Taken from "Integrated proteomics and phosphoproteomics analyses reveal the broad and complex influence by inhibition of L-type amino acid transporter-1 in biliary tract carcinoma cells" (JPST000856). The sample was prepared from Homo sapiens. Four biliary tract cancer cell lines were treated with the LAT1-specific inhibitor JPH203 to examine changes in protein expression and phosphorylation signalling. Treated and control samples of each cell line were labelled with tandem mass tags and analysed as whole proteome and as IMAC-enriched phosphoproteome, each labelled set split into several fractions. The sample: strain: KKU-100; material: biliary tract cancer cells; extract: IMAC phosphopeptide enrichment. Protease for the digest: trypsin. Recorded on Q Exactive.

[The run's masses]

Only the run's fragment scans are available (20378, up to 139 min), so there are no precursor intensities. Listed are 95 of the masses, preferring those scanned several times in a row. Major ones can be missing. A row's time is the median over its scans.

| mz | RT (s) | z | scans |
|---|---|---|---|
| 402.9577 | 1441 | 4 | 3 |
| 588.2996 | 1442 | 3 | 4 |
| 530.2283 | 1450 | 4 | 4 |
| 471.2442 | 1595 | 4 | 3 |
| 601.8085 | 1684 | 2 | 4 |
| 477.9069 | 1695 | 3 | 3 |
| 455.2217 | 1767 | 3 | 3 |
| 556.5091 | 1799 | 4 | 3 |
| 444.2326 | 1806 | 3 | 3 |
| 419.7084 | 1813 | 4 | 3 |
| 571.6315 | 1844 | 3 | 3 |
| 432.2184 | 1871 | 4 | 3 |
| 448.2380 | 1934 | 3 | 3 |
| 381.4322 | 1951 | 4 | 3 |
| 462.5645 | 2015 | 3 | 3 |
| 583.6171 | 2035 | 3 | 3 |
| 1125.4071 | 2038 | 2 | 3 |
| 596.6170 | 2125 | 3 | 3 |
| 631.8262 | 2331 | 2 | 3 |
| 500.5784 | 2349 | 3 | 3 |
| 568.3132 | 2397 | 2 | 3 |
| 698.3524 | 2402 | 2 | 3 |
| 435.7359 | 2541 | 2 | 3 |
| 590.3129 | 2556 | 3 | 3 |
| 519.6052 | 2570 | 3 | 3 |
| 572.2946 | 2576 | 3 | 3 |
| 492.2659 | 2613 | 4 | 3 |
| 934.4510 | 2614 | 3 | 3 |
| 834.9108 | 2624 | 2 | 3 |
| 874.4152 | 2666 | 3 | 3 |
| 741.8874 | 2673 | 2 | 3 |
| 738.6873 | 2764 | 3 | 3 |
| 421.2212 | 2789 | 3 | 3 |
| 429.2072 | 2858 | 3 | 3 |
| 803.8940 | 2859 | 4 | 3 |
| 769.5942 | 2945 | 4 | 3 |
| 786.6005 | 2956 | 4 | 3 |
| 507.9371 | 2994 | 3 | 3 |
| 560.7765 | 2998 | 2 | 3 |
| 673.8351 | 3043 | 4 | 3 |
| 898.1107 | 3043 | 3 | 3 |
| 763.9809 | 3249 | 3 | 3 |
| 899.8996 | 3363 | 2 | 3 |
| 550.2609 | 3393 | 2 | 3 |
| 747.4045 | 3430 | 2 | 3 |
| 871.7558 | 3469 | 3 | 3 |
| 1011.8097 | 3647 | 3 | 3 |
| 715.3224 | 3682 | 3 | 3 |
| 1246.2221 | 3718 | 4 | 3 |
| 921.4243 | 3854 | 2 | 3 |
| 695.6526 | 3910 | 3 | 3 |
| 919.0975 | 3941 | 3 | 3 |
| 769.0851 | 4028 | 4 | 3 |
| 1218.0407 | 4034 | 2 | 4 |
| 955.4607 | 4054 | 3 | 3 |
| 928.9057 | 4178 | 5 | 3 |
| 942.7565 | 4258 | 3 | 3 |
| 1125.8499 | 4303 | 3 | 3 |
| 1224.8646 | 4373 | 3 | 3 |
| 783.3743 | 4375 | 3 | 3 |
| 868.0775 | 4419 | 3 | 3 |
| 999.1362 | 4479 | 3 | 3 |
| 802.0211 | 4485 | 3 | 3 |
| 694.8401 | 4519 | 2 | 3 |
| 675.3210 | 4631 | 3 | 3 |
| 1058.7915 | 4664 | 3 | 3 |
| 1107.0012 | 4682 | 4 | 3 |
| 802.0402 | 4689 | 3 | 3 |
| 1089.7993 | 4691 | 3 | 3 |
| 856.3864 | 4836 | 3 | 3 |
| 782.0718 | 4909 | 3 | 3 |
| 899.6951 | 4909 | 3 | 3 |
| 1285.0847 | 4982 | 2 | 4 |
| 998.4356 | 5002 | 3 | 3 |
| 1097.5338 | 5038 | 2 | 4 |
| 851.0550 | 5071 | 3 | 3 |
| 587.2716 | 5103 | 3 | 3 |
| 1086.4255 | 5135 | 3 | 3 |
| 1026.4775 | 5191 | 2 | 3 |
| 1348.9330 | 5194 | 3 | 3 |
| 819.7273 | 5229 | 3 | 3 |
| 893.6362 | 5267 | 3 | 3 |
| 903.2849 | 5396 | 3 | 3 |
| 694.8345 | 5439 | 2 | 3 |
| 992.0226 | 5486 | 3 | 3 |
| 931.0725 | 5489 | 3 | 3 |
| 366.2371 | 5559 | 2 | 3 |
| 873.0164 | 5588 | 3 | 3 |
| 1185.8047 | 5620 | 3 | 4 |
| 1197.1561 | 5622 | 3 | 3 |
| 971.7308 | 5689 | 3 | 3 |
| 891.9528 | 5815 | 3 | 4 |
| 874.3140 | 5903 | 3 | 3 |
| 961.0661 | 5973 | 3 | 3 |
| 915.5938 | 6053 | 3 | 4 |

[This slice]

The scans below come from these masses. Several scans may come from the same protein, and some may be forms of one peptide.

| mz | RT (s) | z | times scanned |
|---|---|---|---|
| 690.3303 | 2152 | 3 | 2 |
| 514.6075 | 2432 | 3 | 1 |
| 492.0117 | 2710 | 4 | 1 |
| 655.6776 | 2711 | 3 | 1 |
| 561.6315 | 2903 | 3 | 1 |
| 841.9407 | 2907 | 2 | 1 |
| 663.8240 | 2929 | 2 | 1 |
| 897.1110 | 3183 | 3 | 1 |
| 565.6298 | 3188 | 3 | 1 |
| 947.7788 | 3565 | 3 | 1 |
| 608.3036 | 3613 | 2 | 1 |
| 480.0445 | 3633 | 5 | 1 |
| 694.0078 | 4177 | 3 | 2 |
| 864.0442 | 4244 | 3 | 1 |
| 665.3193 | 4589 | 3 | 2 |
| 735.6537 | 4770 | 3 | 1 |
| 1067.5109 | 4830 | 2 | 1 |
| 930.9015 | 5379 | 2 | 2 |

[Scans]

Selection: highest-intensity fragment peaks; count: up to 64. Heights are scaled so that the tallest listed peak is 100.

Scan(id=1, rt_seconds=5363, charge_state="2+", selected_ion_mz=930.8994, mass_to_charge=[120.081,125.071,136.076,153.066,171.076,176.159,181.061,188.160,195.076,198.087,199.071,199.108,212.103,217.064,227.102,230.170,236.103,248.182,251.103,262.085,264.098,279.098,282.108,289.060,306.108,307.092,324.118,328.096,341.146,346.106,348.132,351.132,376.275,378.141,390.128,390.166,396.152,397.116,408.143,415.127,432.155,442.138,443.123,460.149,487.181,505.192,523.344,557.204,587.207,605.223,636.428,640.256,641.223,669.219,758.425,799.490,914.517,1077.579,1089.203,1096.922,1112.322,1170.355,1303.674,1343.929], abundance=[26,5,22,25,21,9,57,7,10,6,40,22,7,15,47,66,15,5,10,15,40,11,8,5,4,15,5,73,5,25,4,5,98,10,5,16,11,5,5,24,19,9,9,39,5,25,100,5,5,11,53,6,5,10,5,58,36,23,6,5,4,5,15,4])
Interpreted peaks:
  376.275 y1 +K(tmt)
  523.344 y2 +F
  636.428 y3 +L
  799.490 y4 +Y
  914.517 y5 +D
  1077.579 y6 +Y
  1303.674 y8 +PE
  199.071 b2-H3PO4
  346.106 b3-H3PO4
  460.149 b4-H3PO4
  557.204 b5-H3PO4
  199.108 internal-PE-CO
  212.103 internal-NP
  227.102 internal-PE
  251.103 internal-YD-CO
  262.085 internal-M(ox)N
  279.098 internal-YD
  341.146 internal-NPE
  390.128 internal-EYD-H2O
  390.166 internal-PEY
  408.143 internal-EYD
  505.192 internal-PEYD
  120.081 immonium F
  136.076 immonium Y
  230.170 intact tag
Assignment: (ac)-SS(ph)M(ox)NPEYDYLFK(tmt) - 55%; else (ac)-S(ph)SM(ox)NPEYDYLFK(tmt) - 45%
These differ only in where the modification sits.

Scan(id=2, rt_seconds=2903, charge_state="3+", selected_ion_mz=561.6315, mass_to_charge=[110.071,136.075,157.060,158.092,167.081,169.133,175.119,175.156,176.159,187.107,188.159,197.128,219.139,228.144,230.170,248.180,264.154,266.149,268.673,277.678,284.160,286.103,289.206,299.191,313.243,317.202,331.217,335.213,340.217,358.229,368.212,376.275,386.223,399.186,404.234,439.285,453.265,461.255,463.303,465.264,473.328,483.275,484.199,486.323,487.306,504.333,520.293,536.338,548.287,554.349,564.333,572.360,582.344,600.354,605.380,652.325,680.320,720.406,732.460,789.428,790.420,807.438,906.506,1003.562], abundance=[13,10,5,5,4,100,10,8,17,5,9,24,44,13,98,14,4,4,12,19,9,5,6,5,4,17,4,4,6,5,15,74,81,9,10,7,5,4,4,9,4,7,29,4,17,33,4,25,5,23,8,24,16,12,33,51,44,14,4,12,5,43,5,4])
Interpreted peaks:
  376.275 y1 +K(tmt)
  504.333 y2 +Q
  605.380 y3 +T
  720.406 y4 +D
  807.438 y5 +S
  906.506 y6 +V
  1003.562 y7 +P
  368.212 y8+++ +V
  317.202 b1 +(tmt)-S
  484.199 b2 +S(ph)
  680.320 b4 +PV
  486.323 y2-H2O
  487.306 y2-NH3
  789.428 y5-H2O
  386.223 b2-H3PO4
  483.275 b3-H3PO4
  582.344 b4-H3PO4
  289.206 a1
  652.325 a4
  169.133 internal-PV-CO
  187.107 internal-VS
  197.128 internal-PV
  266.149 internal-PVS-H2O
  284.160 internal-PVS
  399.186 internal-PVSD
  230.170 intact tag
Assignment: (tmt)-SS(ph)PVPVSDTQK(tmt) - 98%

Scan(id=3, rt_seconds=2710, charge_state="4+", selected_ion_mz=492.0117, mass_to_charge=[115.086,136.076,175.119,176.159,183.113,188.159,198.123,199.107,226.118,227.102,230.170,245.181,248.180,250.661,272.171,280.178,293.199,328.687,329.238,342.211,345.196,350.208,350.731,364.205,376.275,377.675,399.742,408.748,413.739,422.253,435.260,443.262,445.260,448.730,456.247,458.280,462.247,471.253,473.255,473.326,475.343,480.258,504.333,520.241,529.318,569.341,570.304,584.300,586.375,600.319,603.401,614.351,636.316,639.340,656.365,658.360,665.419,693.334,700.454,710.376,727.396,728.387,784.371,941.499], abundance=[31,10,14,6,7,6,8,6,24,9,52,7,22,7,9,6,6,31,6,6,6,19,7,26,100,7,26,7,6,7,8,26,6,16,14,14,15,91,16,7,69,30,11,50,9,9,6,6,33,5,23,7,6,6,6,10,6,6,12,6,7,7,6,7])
Interpreted peaks:
  376.275 y1 +K(tmt)
  475.343 y2 +V
  603.401 y3 +Q
  700.454 y4 +P
  350.731 y4++
  250.661 b2++ +(tmt)-NR
  377.675 b4++ +S(ph)S
  520.241 b7++ +AVD
  586.375 y3-NH3
  656.365 b4-H3PO4
  328.687 b4-H3PO4++
  364.205 b5-H3PO4++
  413.739 b6-H3PO4++
  941.499 b7-H3PO4
  471.253 b7-H3PO4++
  584.300 b9-H3PO4++
  198.123 internal-PQ-CO
  199.107 internal-PE-CO
  226.118 internal-PQ
  227.102 internal-PE
  230.170 intact tag
Assignment: (tmt)-NRS(ph)SAVDPEPQVK(tmt) - 55%; else (tmt)-NRSS(ph)AVDPEPQVK(tmt) - 45%
These differ only in where the modification sits.

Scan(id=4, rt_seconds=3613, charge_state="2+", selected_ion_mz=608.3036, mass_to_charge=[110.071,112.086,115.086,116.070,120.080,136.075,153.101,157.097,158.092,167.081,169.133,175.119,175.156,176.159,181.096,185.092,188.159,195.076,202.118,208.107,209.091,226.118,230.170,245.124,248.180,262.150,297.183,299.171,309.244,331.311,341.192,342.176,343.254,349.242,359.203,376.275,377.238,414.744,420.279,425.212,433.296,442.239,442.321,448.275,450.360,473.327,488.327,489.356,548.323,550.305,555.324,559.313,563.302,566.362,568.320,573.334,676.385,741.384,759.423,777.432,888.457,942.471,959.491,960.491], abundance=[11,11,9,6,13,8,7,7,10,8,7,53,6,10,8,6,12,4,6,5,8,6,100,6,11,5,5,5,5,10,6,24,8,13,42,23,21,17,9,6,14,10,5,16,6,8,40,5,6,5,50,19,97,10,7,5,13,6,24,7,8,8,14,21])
Interpreted peaks:
  175.119 y1 +R
  262.150 y2 +S
  359.203 y3 +P
  563.302 b3 +(tmt)-M(ox)SV
  676.385 b4 +L
  158.092 y1-NH3
  245.124 y2-NH3
  341.192 y3-H2O
  342.176 y3-NH3
  442.239 y4-H3PO4
  555.324 y5-H3PO4
  759.423 b5-H3PO4
  559.313 precursor-H3PO4++
  112.086 immonium R-NH3
  230.170 intact tag
Assignment: (tmt)-M(ox)SVLT(ph)PSR - 30%; else (tmt)-M(ox)SVLT(ph)SPR - 25%; else (tmt)-M(ox)SVLTS(ph)PR - 15%

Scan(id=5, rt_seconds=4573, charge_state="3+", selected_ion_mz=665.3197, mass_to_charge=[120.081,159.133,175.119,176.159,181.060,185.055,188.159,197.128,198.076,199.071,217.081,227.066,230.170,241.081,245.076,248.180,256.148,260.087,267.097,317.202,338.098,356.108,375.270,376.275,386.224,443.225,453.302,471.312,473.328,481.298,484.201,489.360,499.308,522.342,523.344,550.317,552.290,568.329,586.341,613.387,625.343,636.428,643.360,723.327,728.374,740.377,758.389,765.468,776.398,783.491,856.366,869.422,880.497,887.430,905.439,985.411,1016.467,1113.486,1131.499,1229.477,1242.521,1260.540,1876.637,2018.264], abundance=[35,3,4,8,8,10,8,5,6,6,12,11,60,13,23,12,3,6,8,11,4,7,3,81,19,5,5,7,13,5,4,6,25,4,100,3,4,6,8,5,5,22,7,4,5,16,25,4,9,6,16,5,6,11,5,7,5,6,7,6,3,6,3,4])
Interpreted peaks:
  376.275 y1 +K(tmt)
  523.344 y2 +F
  636.428 y3 +L
  765.468 y4 +E
  880.497 y5 +D
  317.202 b1 +(tmt)-S
  484.201 b2 +S(ph)
  856.366 b6
  985.411 b7 +E
  1229.477 b9 +ED
  386.224 b2-H3PO4
  499.308 b3-H3PO4
  586.341 b4-H3PO4
  643.360 b5-H3PO4
  723.327 b5-H2O
  758.389 b6-H3PO4
  887.430 b7-H3PO4
  1016.467 b8-H3PO4
  1131.499 b9-H3PO4
  1260.540 b10-H3PO4
  217.081 internal-DE-CO
  227.066 internal-DE-H2O
  245.076 internal-DE
  260.087 internal-SGD
  120.081 immonium F
  230.170 intact tag
Assignment: (tmt)-SS(ph)LSGDEEDELFK(tmt) - 95%

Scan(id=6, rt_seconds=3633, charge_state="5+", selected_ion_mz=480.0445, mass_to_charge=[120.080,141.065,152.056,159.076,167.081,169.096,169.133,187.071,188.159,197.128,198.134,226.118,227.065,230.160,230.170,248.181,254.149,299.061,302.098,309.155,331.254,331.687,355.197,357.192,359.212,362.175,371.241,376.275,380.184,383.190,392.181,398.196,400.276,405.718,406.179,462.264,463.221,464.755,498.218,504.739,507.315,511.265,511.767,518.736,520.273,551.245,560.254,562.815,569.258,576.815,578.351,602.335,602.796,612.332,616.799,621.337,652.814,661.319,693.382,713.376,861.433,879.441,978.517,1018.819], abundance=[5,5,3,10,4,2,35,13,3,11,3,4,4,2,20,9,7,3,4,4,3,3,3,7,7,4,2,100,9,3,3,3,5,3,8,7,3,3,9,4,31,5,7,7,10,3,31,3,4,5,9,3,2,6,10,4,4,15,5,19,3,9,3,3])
Interpreted peaks:
  376.275 y1 +K(tmt)
  507.315 y2 +M
  578.351 y3 +A
  693.382 y4 +D
  879.441 y6 +GE
  978.517 y7 +V
  359.212 b1 +(tmt)-E
  406.179 b4++ +ERS(ph)
  518.736 b6++ +PQ
  569.258 b7++ +T
  661.319 b9++ +LA
  861.433 y6-H2O
  621.337 y10-H2O++
  713.376 b4-H3PO4
  357.192 b4-H3PO4++
  405.718 b5-H3PO4++
  520.273 b7-H3PO4++
  560.254 b7-H2O++
  576.815 b8-H3PO4++
  616.799 b8-H2O++
  612.332 b9-H3PO4++
  159.076 internal-GE-CO
  169.096 internal-AP
  169.133 internal-PV-CO
  187.071 internal-GE
  197.128 internal-PV
  226.118 internal-PQ
  254.149 internal-PVG
  302.098 internal-GED
  383.190 internal-PVGE
  498.218 internal-PVGED
  230.170 intact tag
Assignment: (tmt)-EERS(ph)PQTLAPVGEDAMK(tmt) - 99%

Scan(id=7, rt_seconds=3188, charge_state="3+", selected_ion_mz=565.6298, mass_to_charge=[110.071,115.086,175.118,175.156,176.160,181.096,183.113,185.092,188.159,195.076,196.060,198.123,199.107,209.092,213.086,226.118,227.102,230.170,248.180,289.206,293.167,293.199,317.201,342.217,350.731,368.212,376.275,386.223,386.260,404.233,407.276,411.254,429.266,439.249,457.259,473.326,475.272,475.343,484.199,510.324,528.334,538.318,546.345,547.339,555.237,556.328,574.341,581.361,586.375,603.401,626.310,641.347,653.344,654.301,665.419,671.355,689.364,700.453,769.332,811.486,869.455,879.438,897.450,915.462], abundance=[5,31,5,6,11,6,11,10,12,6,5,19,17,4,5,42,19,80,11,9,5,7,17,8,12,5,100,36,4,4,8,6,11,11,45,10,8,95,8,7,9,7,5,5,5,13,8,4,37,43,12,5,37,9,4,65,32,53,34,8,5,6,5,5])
Interpreted peaks:
  376.275 y1 +K(tmt)
  475.343 y2 +V
  603.401 y3 +Q
  700.453 y4 +P
  350.731 y4++
  317.201 b1 +(tmt)-S
  484.199 b2 +S(ph)
  555.237 b3 +A
  654.301 b4 +V
  769.332 b5 +D
  586.375 y3-NH3
  342.217 y4-NH3++
  811.486 y5-H2O
  386.223 b2-H3PO4
  457.259 b3-H3PO4
  556.328 b4-H3PO4
  671.355 b5-H3PO4
  897.450 b7-H3PO4
  289.206 a1
  626.310 a4
  185.092 internal-DP-CO
  198.123 internal-PQ-CO
  199.107 internal-PE-CO
  209.092 internal-PE-H2O
  213.086 internal-DP
  226.118 internal-PQ
  227.102 internal-PE
  230.170 intact tag
Assignment: (tmt)-SS(ph)AVDPEPQVK(tmt) - 98%

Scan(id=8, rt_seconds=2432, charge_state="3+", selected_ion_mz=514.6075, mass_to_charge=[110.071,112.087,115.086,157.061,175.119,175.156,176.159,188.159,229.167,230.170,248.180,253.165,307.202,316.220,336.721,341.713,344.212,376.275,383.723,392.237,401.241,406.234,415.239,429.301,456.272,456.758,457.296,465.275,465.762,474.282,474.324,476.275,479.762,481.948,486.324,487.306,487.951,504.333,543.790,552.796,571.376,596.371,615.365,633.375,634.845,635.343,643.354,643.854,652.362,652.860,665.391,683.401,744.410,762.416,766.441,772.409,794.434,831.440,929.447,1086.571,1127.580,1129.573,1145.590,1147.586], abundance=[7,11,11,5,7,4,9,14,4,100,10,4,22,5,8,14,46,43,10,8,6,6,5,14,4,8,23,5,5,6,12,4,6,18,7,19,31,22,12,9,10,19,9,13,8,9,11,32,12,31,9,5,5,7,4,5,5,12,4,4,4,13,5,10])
Interpreted peaks:
  376.275 y1 +K(tmt)
  504.333 y2 +Q
  633.375 y3 +E
  762.416 y4 +E
  344.212 b1 +(tmt)-N
  457.296 b2 +L
  307.202 b3++ +R
  486.324 y2-H2O
  487.306 y2-NH3
  615.365 y3-H2O
  744.410 y4-H2O
  831.440 y5-H3PO4
  596.371 b3-NH3
  341.713 b4-H3PO4++
  406.234 b5-H3PO4++
  316.220 a1
  429.301 a2
  481.948 precursor-H3PO4+++
  112.087 immonium R-NH3
  230.170 intact tag
Assignment: (tmt)-NLRS(ph)EEQK(tmt) - 99%

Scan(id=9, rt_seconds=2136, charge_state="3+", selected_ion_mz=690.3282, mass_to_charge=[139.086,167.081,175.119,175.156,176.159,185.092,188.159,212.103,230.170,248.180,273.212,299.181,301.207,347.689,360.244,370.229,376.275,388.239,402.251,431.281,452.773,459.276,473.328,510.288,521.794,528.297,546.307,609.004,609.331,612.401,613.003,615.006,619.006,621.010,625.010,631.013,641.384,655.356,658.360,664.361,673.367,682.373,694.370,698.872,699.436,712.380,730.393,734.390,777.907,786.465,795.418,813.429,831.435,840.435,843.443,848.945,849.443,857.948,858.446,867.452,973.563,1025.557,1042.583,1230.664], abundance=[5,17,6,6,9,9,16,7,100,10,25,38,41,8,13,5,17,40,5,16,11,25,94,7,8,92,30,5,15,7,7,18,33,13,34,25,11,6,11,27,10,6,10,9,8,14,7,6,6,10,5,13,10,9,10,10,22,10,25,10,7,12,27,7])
Interpreted peaks:
  376.275 y1 +K(tmt)
  473.328 y2 +P
  402.251 y5++ +SSR
  452.773 y6++ +T
  301.207 b1 +(tmt)-A
  388.239 b2 +S
  459.276 b3 +A
  546.307 b4 +S
  730.393 b6 +PS
  831.435 b7 +T
  612.401 y3-NH3
  699.436 y4-NH3
  786.465 y5-NH3
  973.563 y7-H3PO4
  370.229 b2-H2O
  528.297 b4-H2O
  712.380 b6-H2O
  813.429 b7-H2O
  273.212 a1
  360.244 a2
  431.281 a3
  167.081 internal-SP-H2O
  185.092 internal-SP
  230.170 intact tag
Assignment: (tmt)-ASASPSTS(ph)S(ph)TSSRPK(tmt) - 80%; else (tmt)-ASASPSTS(ph)ST(ph)SSRPK(tmt) - 5%
These differ only in where the modification sits.

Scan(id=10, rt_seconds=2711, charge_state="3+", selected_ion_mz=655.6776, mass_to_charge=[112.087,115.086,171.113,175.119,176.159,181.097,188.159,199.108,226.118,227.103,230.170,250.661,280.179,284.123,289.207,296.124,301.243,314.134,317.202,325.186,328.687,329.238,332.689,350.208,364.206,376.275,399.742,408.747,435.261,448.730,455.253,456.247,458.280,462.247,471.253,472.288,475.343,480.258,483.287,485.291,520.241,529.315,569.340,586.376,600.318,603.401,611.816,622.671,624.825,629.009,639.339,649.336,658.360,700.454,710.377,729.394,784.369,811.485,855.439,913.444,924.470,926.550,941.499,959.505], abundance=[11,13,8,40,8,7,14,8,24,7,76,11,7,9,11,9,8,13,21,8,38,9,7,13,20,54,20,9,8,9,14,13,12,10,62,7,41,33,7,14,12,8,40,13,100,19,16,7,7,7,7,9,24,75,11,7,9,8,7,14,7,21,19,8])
Against scan 7, this peptide measures about 270.14 Da heavier. Shared peaks include scan 7's y1, y2, y3 and y4.
Interpreted peaks:
  376.275 y1 +K(tmt)
  475.343 y2 +V
  603.401 y3 +Q
  700.454 y4 +P
  926.550 y6 +PE
  250.661 b2++ +(tmt)-NR
  520.241 b7++
  586.376 y3-NH3
  811.485 y5-H2O
  483.287 b2-NH3
  569.340 b3-H2O
  328.687 b4-H3PO4++
  364.206 b5-H3PO4++
  941.499 b7-H3PO4
  471.253 b7-H3PO4++
  325.186 internal-PQV
  112.087 immonium R-NH3
  230.170 intact tag
Assignment: (tmt)-NRSS(ph)AVDPEPQVK(tmt) - 65%; else (tmt)-NRS(ph)SAVDPEPQVK(tmt) - 30%
These differ only in where the modification sits.

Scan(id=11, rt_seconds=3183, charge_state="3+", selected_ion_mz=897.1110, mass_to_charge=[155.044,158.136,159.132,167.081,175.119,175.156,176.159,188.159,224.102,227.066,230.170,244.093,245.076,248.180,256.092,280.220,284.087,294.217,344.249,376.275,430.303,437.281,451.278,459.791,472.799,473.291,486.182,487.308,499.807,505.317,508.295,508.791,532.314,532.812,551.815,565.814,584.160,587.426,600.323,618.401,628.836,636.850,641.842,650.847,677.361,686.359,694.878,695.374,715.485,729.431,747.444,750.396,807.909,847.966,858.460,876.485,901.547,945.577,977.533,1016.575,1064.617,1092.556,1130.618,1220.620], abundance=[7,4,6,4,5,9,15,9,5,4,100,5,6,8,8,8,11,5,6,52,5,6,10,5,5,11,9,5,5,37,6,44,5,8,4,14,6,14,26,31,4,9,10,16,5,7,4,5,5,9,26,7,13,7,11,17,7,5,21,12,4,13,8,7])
Interpreted peaks:
  376.275 y1 +K(tmt)
  505.317 y2 +E
  618.401 y3 +L
  747.444 y4 +E
  876.485 y5 +E
  977.533 y6 +T
  1092.556 y7 +D
  1220.620 y8 +Q
  587.426 b1 +(tmt)-K(tmt)
  294.217 b1++
  715.485 b2 +Q
  901.547 b4 +GE
  451.278 b4++
  1016.575 b5 +D
  508.791 b5++
  1130.618 b6 +N
  565.814 b6++
  487.308 y2-H2O
  729.431 y4-H2O
  600.323 b7-H3PO4++
  650.847 b8-H3PO4++
  686.359 b9-H3PO4++
  750.396 b10-H3PO4++
  807.909 b11-H3PO4++
  227.066 internal-ED-H2O
  244.093 internal-QD
  245.076 internal-ED
  230.170 intact tag
Assignment: (tmt)-K(tmt)QGEDNS(ph)TAQDTEELEK(tmt) - 95%

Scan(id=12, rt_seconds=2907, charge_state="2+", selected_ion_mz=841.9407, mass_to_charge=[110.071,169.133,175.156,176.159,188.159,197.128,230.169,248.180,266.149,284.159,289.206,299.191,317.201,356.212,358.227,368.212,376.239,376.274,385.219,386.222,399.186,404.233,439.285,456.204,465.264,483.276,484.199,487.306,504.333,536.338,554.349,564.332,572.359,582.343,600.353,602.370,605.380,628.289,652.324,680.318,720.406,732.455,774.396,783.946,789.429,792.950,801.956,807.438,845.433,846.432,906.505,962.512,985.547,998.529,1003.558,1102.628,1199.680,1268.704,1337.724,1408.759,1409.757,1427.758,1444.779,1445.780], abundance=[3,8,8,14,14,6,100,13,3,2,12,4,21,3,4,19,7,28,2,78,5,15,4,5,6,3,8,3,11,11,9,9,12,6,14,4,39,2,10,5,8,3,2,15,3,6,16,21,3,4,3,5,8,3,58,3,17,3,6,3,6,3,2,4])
Same neutral mass as scan 2, at another charge and at about the same time. Recurring here: scan 2's b4, y1, y2, y3, y4, y5, y6 and y7.
Interpreted peaks:
  376.274 y1 +K(tmt)
  504.333 y2 +Q
  605.380 y3 +T
  720.406 y4 +D
  807.438 y5 +S
  906.505 y6 +V
  1003.558 y7 +P
  1102.628 y8 +V
  1199.680 y9 +P
  317.201 b1 +(tmt)-S
  484.199 b2 +S(ph)
  680.318 b4 +PV
  487.306 y2-NH3
  789.429 y5-H2O
  985.547 y7-H2O
  1268.704 y10-H3PO4
  386.222 b2-H3PO4
  483.276 b3-H3PO4
  582.343 b4-H3PO4
  289.206 a1
  456.204 a2
  652.324 a4
  792.950 precursor-H3PO4++
  169.133 internal-PV-CO
  197.128 internal-PV
  266.149 internal-PVS-H2O
  284.159 internal-PVS
  399.186 internal-PVSD
  628.289 internal-PVSDTQ
  230.169 intact tag
Assignment: (tmt)-SS(ph)PVPVSDTQK(tmt) - 99%

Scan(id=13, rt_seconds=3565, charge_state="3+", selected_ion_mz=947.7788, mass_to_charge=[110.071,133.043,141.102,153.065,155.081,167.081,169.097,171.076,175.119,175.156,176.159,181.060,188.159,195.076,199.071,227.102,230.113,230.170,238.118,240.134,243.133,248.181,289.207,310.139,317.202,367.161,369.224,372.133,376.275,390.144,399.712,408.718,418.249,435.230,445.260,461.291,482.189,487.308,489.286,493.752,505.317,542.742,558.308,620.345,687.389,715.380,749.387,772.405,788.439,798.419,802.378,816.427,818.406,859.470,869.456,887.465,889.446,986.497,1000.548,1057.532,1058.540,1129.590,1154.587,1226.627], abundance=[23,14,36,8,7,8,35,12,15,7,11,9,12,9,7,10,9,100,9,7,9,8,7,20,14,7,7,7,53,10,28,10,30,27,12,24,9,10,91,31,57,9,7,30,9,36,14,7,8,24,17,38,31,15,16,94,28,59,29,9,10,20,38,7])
Interpreted peaks:
  376.275 y1 +K(tmt)
  505.317 y2 +E
  620.345 y3 +D
  749.387 y4 +E
  542.742 y7++ +PAS(ph)
  317.202 b1 +(tmt)-S
  418.249 b2 +T
  489.286 b3 +A
  715.380 b5 +PE
  816.427 b6 +T
  887.465 b7 +A
  1000.548 b8 +I
  1129.590 b9 +E
  487.308 y2-H2O
  818.406 y5-H3PO4
  889.446 y6-H3PO4
  986.497 y7-H3PO4
  493.752 y7-H3PO4++
  1057.532 y8-H3PO4
  1154.587 y9-H3PO4
  798.419 b6-H2O
  869.456 b7-H2O
  289.207 a1
  461.291 a3
  687.389 a5
  788.439 a6
  859.470 a7
  141.102 internal-AP-CO
  169.097 internal-AP
  227.102 internal-PE
  230.113 internal-TQ
  240.134 internal-APA
  243.133 internal-IE
  372.133 internal-C(cam)TQ-H2O
  390.144 internal-C(cam)TQ
  133.043 immonium C(cam)
  230.170 intact tag
  1058.540 y8-H3PO4 13C
Assignment: (tmt)-STAPETAIEC(cam)TQAPAPAS(ph)EDEK(tmt) - 99%

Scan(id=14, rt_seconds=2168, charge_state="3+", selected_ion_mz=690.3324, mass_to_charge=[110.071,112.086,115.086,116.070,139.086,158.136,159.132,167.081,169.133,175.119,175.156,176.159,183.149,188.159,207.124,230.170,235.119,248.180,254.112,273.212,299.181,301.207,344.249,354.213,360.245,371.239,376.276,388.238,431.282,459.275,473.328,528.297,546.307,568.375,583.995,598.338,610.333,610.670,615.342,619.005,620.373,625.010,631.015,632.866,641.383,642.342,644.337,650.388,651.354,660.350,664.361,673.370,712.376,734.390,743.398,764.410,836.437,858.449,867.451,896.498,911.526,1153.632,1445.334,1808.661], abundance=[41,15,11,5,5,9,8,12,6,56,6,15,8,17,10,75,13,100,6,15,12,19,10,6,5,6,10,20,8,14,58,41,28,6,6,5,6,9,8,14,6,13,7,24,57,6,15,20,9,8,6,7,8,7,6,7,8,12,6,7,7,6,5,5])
Interpreted peaks:
  376.276 y1 +K(tmt)
  473.328 y2 +P
  301.207 b1 +(tmt)-A
  388.238 b2 +S
  459.275 b3 +A
  673.370 y11-H3PO4++
  528.297 b4-H3PO4
  712.376 b6-H3PO4
  273.212 a1
  360.245 a2
  431.282 a3
  112.086 immonium R-NH3
  230.170 intact tag
Assignment: (tmt)-ASAS(ph)PST(ph)SSTSSRPK(tmt) - 10%; else (tmt)-ASAS(ph)PSTS(ph)STSSRPK(tmt) - 10%; else (tmt)-ASASPSTSSTS(ph)S(ph)RPK(tmt) - 5%; else (tmt)-ASAS(ph)PSTSS(ph)TSSRPK(tmt) - 5%
These differ only in where the modification sits.

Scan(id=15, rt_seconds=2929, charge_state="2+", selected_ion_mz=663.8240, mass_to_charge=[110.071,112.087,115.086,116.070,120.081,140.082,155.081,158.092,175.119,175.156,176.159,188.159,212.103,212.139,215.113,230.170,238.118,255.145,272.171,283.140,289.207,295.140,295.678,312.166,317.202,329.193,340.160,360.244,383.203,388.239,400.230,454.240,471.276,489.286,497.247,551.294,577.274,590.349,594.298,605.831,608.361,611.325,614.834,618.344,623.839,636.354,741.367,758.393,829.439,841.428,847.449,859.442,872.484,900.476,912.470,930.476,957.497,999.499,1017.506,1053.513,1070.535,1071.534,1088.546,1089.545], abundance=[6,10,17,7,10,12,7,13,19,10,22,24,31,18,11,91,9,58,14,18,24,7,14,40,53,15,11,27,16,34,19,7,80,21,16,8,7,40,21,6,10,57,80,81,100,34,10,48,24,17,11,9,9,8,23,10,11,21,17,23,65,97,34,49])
Interpreted peaks:
  175.119 y1 +R
  272.171 y2 +P
  329.193 y3 +G
  400.230 y4 +A
  611.325 y6 +PN
  758.393 y7 +F
  317.202 b1 +(tmt)-S
  388.239 b2 +A
  158.092 y1-NH3
  255.145 y2-NH3
  312.166 y3-NH3
  383.203 y4-NH3
  497.247 y5-NH3
  594.298 y6-NH3
  741.367 y7-NH3
  841.428 y8-H3PO4
  912.470 y9-H3PO4
  471.276 b3-H3PO4
  618.344 b4-H3PO4
  829.439 b6-H3PO4
  900.476 b7-H3PO4
  957.497 b8-H3PO4
  289.207 a1
  360.244 a2
  614.834 precursor-H3PO4++
  155.081 internal-GP
  212.103 internal-PN
  283.140 internal-PNA
  340.160 internal-PNAG
  112.087 immonium R-NH3
  120.081 immonium F
  230.170 intact tag
Assignment: (tmt)-SAT(ph)FPNAGPR - 99%

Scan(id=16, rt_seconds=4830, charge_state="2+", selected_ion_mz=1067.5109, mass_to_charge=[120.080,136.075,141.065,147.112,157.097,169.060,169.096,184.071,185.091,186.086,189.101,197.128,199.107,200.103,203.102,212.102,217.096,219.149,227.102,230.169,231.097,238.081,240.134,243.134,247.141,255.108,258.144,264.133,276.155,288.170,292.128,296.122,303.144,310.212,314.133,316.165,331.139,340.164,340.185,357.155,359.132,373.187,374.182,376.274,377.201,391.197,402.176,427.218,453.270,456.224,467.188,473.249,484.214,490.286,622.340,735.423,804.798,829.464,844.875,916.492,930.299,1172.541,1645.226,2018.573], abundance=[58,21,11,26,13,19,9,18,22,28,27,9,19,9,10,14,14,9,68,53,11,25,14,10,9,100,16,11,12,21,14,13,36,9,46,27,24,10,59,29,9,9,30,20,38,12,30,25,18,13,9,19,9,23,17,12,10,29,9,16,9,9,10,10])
Interpreted peaks: no ion series assigned
Assignment: no reliable match

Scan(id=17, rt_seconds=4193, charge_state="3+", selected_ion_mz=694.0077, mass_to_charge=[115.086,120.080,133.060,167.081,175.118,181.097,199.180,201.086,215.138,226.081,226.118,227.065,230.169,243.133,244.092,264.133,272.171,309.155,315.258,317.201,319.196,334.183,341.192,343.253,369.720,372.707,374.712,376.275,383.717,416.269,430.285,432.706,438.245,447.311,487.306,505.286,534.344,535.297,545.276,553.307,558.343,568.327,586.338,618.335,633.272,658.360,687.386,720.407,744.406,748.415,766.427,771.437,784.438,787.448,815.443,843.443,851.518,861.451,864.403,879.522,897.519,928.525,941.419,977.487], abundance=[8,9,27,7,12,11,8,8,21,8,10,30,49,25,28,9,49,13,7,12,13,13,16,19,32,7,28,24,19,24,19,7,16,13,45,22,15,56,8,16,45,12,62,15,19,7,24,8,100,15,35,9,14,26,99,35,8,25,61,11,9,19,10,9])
Interpreted peaks:
  175.118 y1 +R
  272.171 y2 +P
  633.272 y5 +PPS(ph)
  317.201 b1 +(tmt)-S
  416.269 b2 +V
  487.306 b3 +A
  558.343 b4 +A
  687.386 b5 +E
  744.406 b6 +G
  815.443 b7 +A
  928.525 b8 +L
  341.192 y3-H3PO4
  438.245 y4-H3PO4
  535.297 y5-H3PO4
  941.419 y8-H3PO4
  787.448 a7
  230.169 intact tag
Assignment: (tmt)-SVAAEGALLPQT(ph)PPS(ph)PR - 99%

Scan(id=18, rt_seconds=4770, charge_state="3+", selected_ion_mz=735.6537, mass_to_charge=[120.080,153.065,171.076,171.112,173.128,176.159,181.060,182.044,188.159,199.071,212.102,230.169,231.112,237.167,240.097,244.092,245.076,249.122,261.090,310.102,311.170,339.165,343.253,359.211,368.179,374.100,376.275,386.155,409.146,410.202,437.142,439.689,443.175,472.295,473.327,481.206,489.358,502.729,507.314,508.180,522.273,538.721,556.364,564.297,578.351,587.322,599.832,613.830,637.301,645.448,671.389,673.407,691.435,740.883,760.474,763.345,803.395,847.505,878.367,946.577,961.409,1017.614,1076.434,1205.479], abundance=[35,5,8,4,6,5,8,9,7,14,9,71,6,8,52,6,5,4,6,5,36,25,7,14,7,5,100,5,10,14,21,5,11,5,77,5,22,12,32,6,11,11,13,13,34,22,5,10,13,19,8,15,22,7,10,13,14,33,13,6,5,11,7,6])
Interpreted peaks:
  376.275 y1 +K(tmt)
  507.314 y2 +M
  578.351 y3 +A
  691.435 y4 +I
  359.211 b1 +(tmt)-E
  522.273 b2 +Y
  637.301 b3 +D
  763.345 b5-H3PO4
  878.367 b6-H3PO4
  230.169 intact tag
Assignment: (tmt)-EYDS(ph)GDT(ph)DEIIAMK(tmt) - 99%

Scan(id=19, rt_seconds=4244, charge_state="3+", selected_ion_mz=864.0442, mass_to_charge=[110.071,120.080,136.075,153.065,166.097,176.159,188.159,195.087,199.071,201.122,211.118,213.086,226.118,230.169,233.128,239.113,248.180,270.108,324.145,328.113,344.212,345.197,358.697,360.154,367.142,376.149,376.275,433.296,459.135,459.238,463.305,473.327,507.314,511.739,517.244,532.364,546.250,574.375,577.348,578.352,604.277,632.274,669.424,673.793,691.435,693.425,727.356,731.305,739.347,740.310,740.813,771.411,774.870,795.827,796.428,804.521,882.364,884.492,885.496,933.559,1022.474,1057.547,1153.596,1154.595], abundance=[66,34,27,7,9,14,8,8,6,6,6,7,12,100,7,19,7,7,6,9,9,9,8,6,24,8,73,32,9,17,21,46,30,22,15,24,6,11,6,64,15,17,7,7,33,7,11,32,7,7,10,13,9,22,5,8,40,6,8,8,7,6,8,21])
Relative to scan 18, this peptide measures about 385.17 Da heavier. The peaks in common include that scan's y1, y2, y3 and y4. Shifted by that mass: scan 18's b3 to 1022.474 (b6 here).
Interpreted peaks:
  376.275 y1 +K(tmt)
  507.314 y2 +M
  578.352 y3 +A
  691.435 y4 +I
  804.521 y5 +I
  933.559 y6 +E
  344.212 b1 +(tmt)-N
  459.238 b2 +D
  1022.474 b6
  511.739 b6++
  727.356 b4-NH3
  546.250 b7-H3PO4++
  632.274 b9-H3PO4++
  136.075 immonium Y
  230.169 intact tag
Assignment: (tmt)-NDREYDS(ph)GDT(ph)DEIIAMK(tmt) - 99%

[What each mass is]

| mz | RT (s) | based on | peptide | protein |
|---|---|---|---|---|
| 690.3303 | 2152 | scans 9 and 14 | (tmt)-ASASPSTS(ph)S(ph)TSSRPK(tmt) (site uncertain) | PHACTR2 |
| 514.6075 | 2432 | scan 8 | (tmt)-NLRS(ph)EEQK(tmt) | MTDH |
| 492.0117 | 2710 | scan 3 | (tmt)-NRS(ph)SAVDPEPQVK(tmt) (site uncertain) | HP1BP3 |
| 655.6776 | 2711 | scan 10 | (tmt)-NRSS(ph)AVDPEPQVK(tmt) (site uncertain) | HP1BP3 |
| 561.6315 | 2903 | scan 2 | (tmt)-SS(ph)PVPVSDTQK(tmt) | NOL8 |
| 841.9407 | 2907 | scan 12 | (tmt)-SS(ph)PVPVSDTQK(tmt) | NOL8 |
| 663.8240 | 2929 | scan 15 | (tmt)-SAT(ph)FPNAGPR | RALGPS2 |
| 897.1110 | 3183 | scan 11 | (tmt)-K(tmt)QGEDNS(ph)TAQDTEELEK(tmt) | MTDH |
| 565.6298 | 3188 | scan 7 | (tmt)-SS(ph)AVDPEPQVK(tmt) | HP1BP3 |
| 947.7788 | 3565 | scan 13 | (tmt)-STAPETAIEC(cam)TQAPAPAS(ph)EDEK(tmt) | CHD4 |
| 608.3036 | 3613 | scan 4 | (tmt)-M(ox)SVLT(ph)PSR (only a guess) | - |
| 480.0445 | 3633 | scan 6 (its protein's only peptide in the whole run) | (tmt)-EERS(ph)PQTLAPVGEDAMK(tmt) | SYMPK (rests on one peptide) |
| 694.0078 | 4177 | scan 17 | (tmt)-SVAAEGALLPQT(ph)PPS(ph)PR | RALGPS2 |
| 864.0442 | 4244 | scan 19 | (tmt)-NDREYDS(ph)GDT(ph)DEIIAMK(tmt) | NOL8 |
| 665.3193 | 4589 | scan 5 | (tmt)-SS(ph)LSGDEEDELFK(tmt) | FKBP15 |
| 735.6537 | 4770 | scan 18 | (tmt)-EYDS(ph)GDT(ph)DEIIAMK(tmt) | NOL8 |
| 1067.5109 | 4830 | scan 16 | no label | - |
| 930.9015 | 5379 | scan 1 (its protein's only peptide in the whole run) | (ac)-SS(ph)M(ox)NPEYDYLFK(tmt) (site uncertain) | RAB1A (rests on one peptide) |

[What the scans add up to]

- Scans 2, 12, 18 and 19: 3 peptides of Nucleolar protein 8 (NOL8, Q76FK4). These scans cover residues 267-277 and 372-388 of its 1167 residues.
- Scans 3, 7 and 10: 2 peptides of Heterochromatin protein 1-binding protein 3 (HP1BP3, Q5SSJ5). These scans cover residues 246-258 of its 553 residues.
- Scans 8 and 11: 2 peptides of Protein LYRIC (MTDH, Q86UE4). These scans cover residues 108-115 and 451-467 of its 582 residues.
- Scans 15 and 17: 2 peptides of Ras-specific guanine nucleotide-releasing factor RalGPS2 (RALGPS2, Q86X27). These scans cover residues 315-331 and 359-368 of its 583 residues.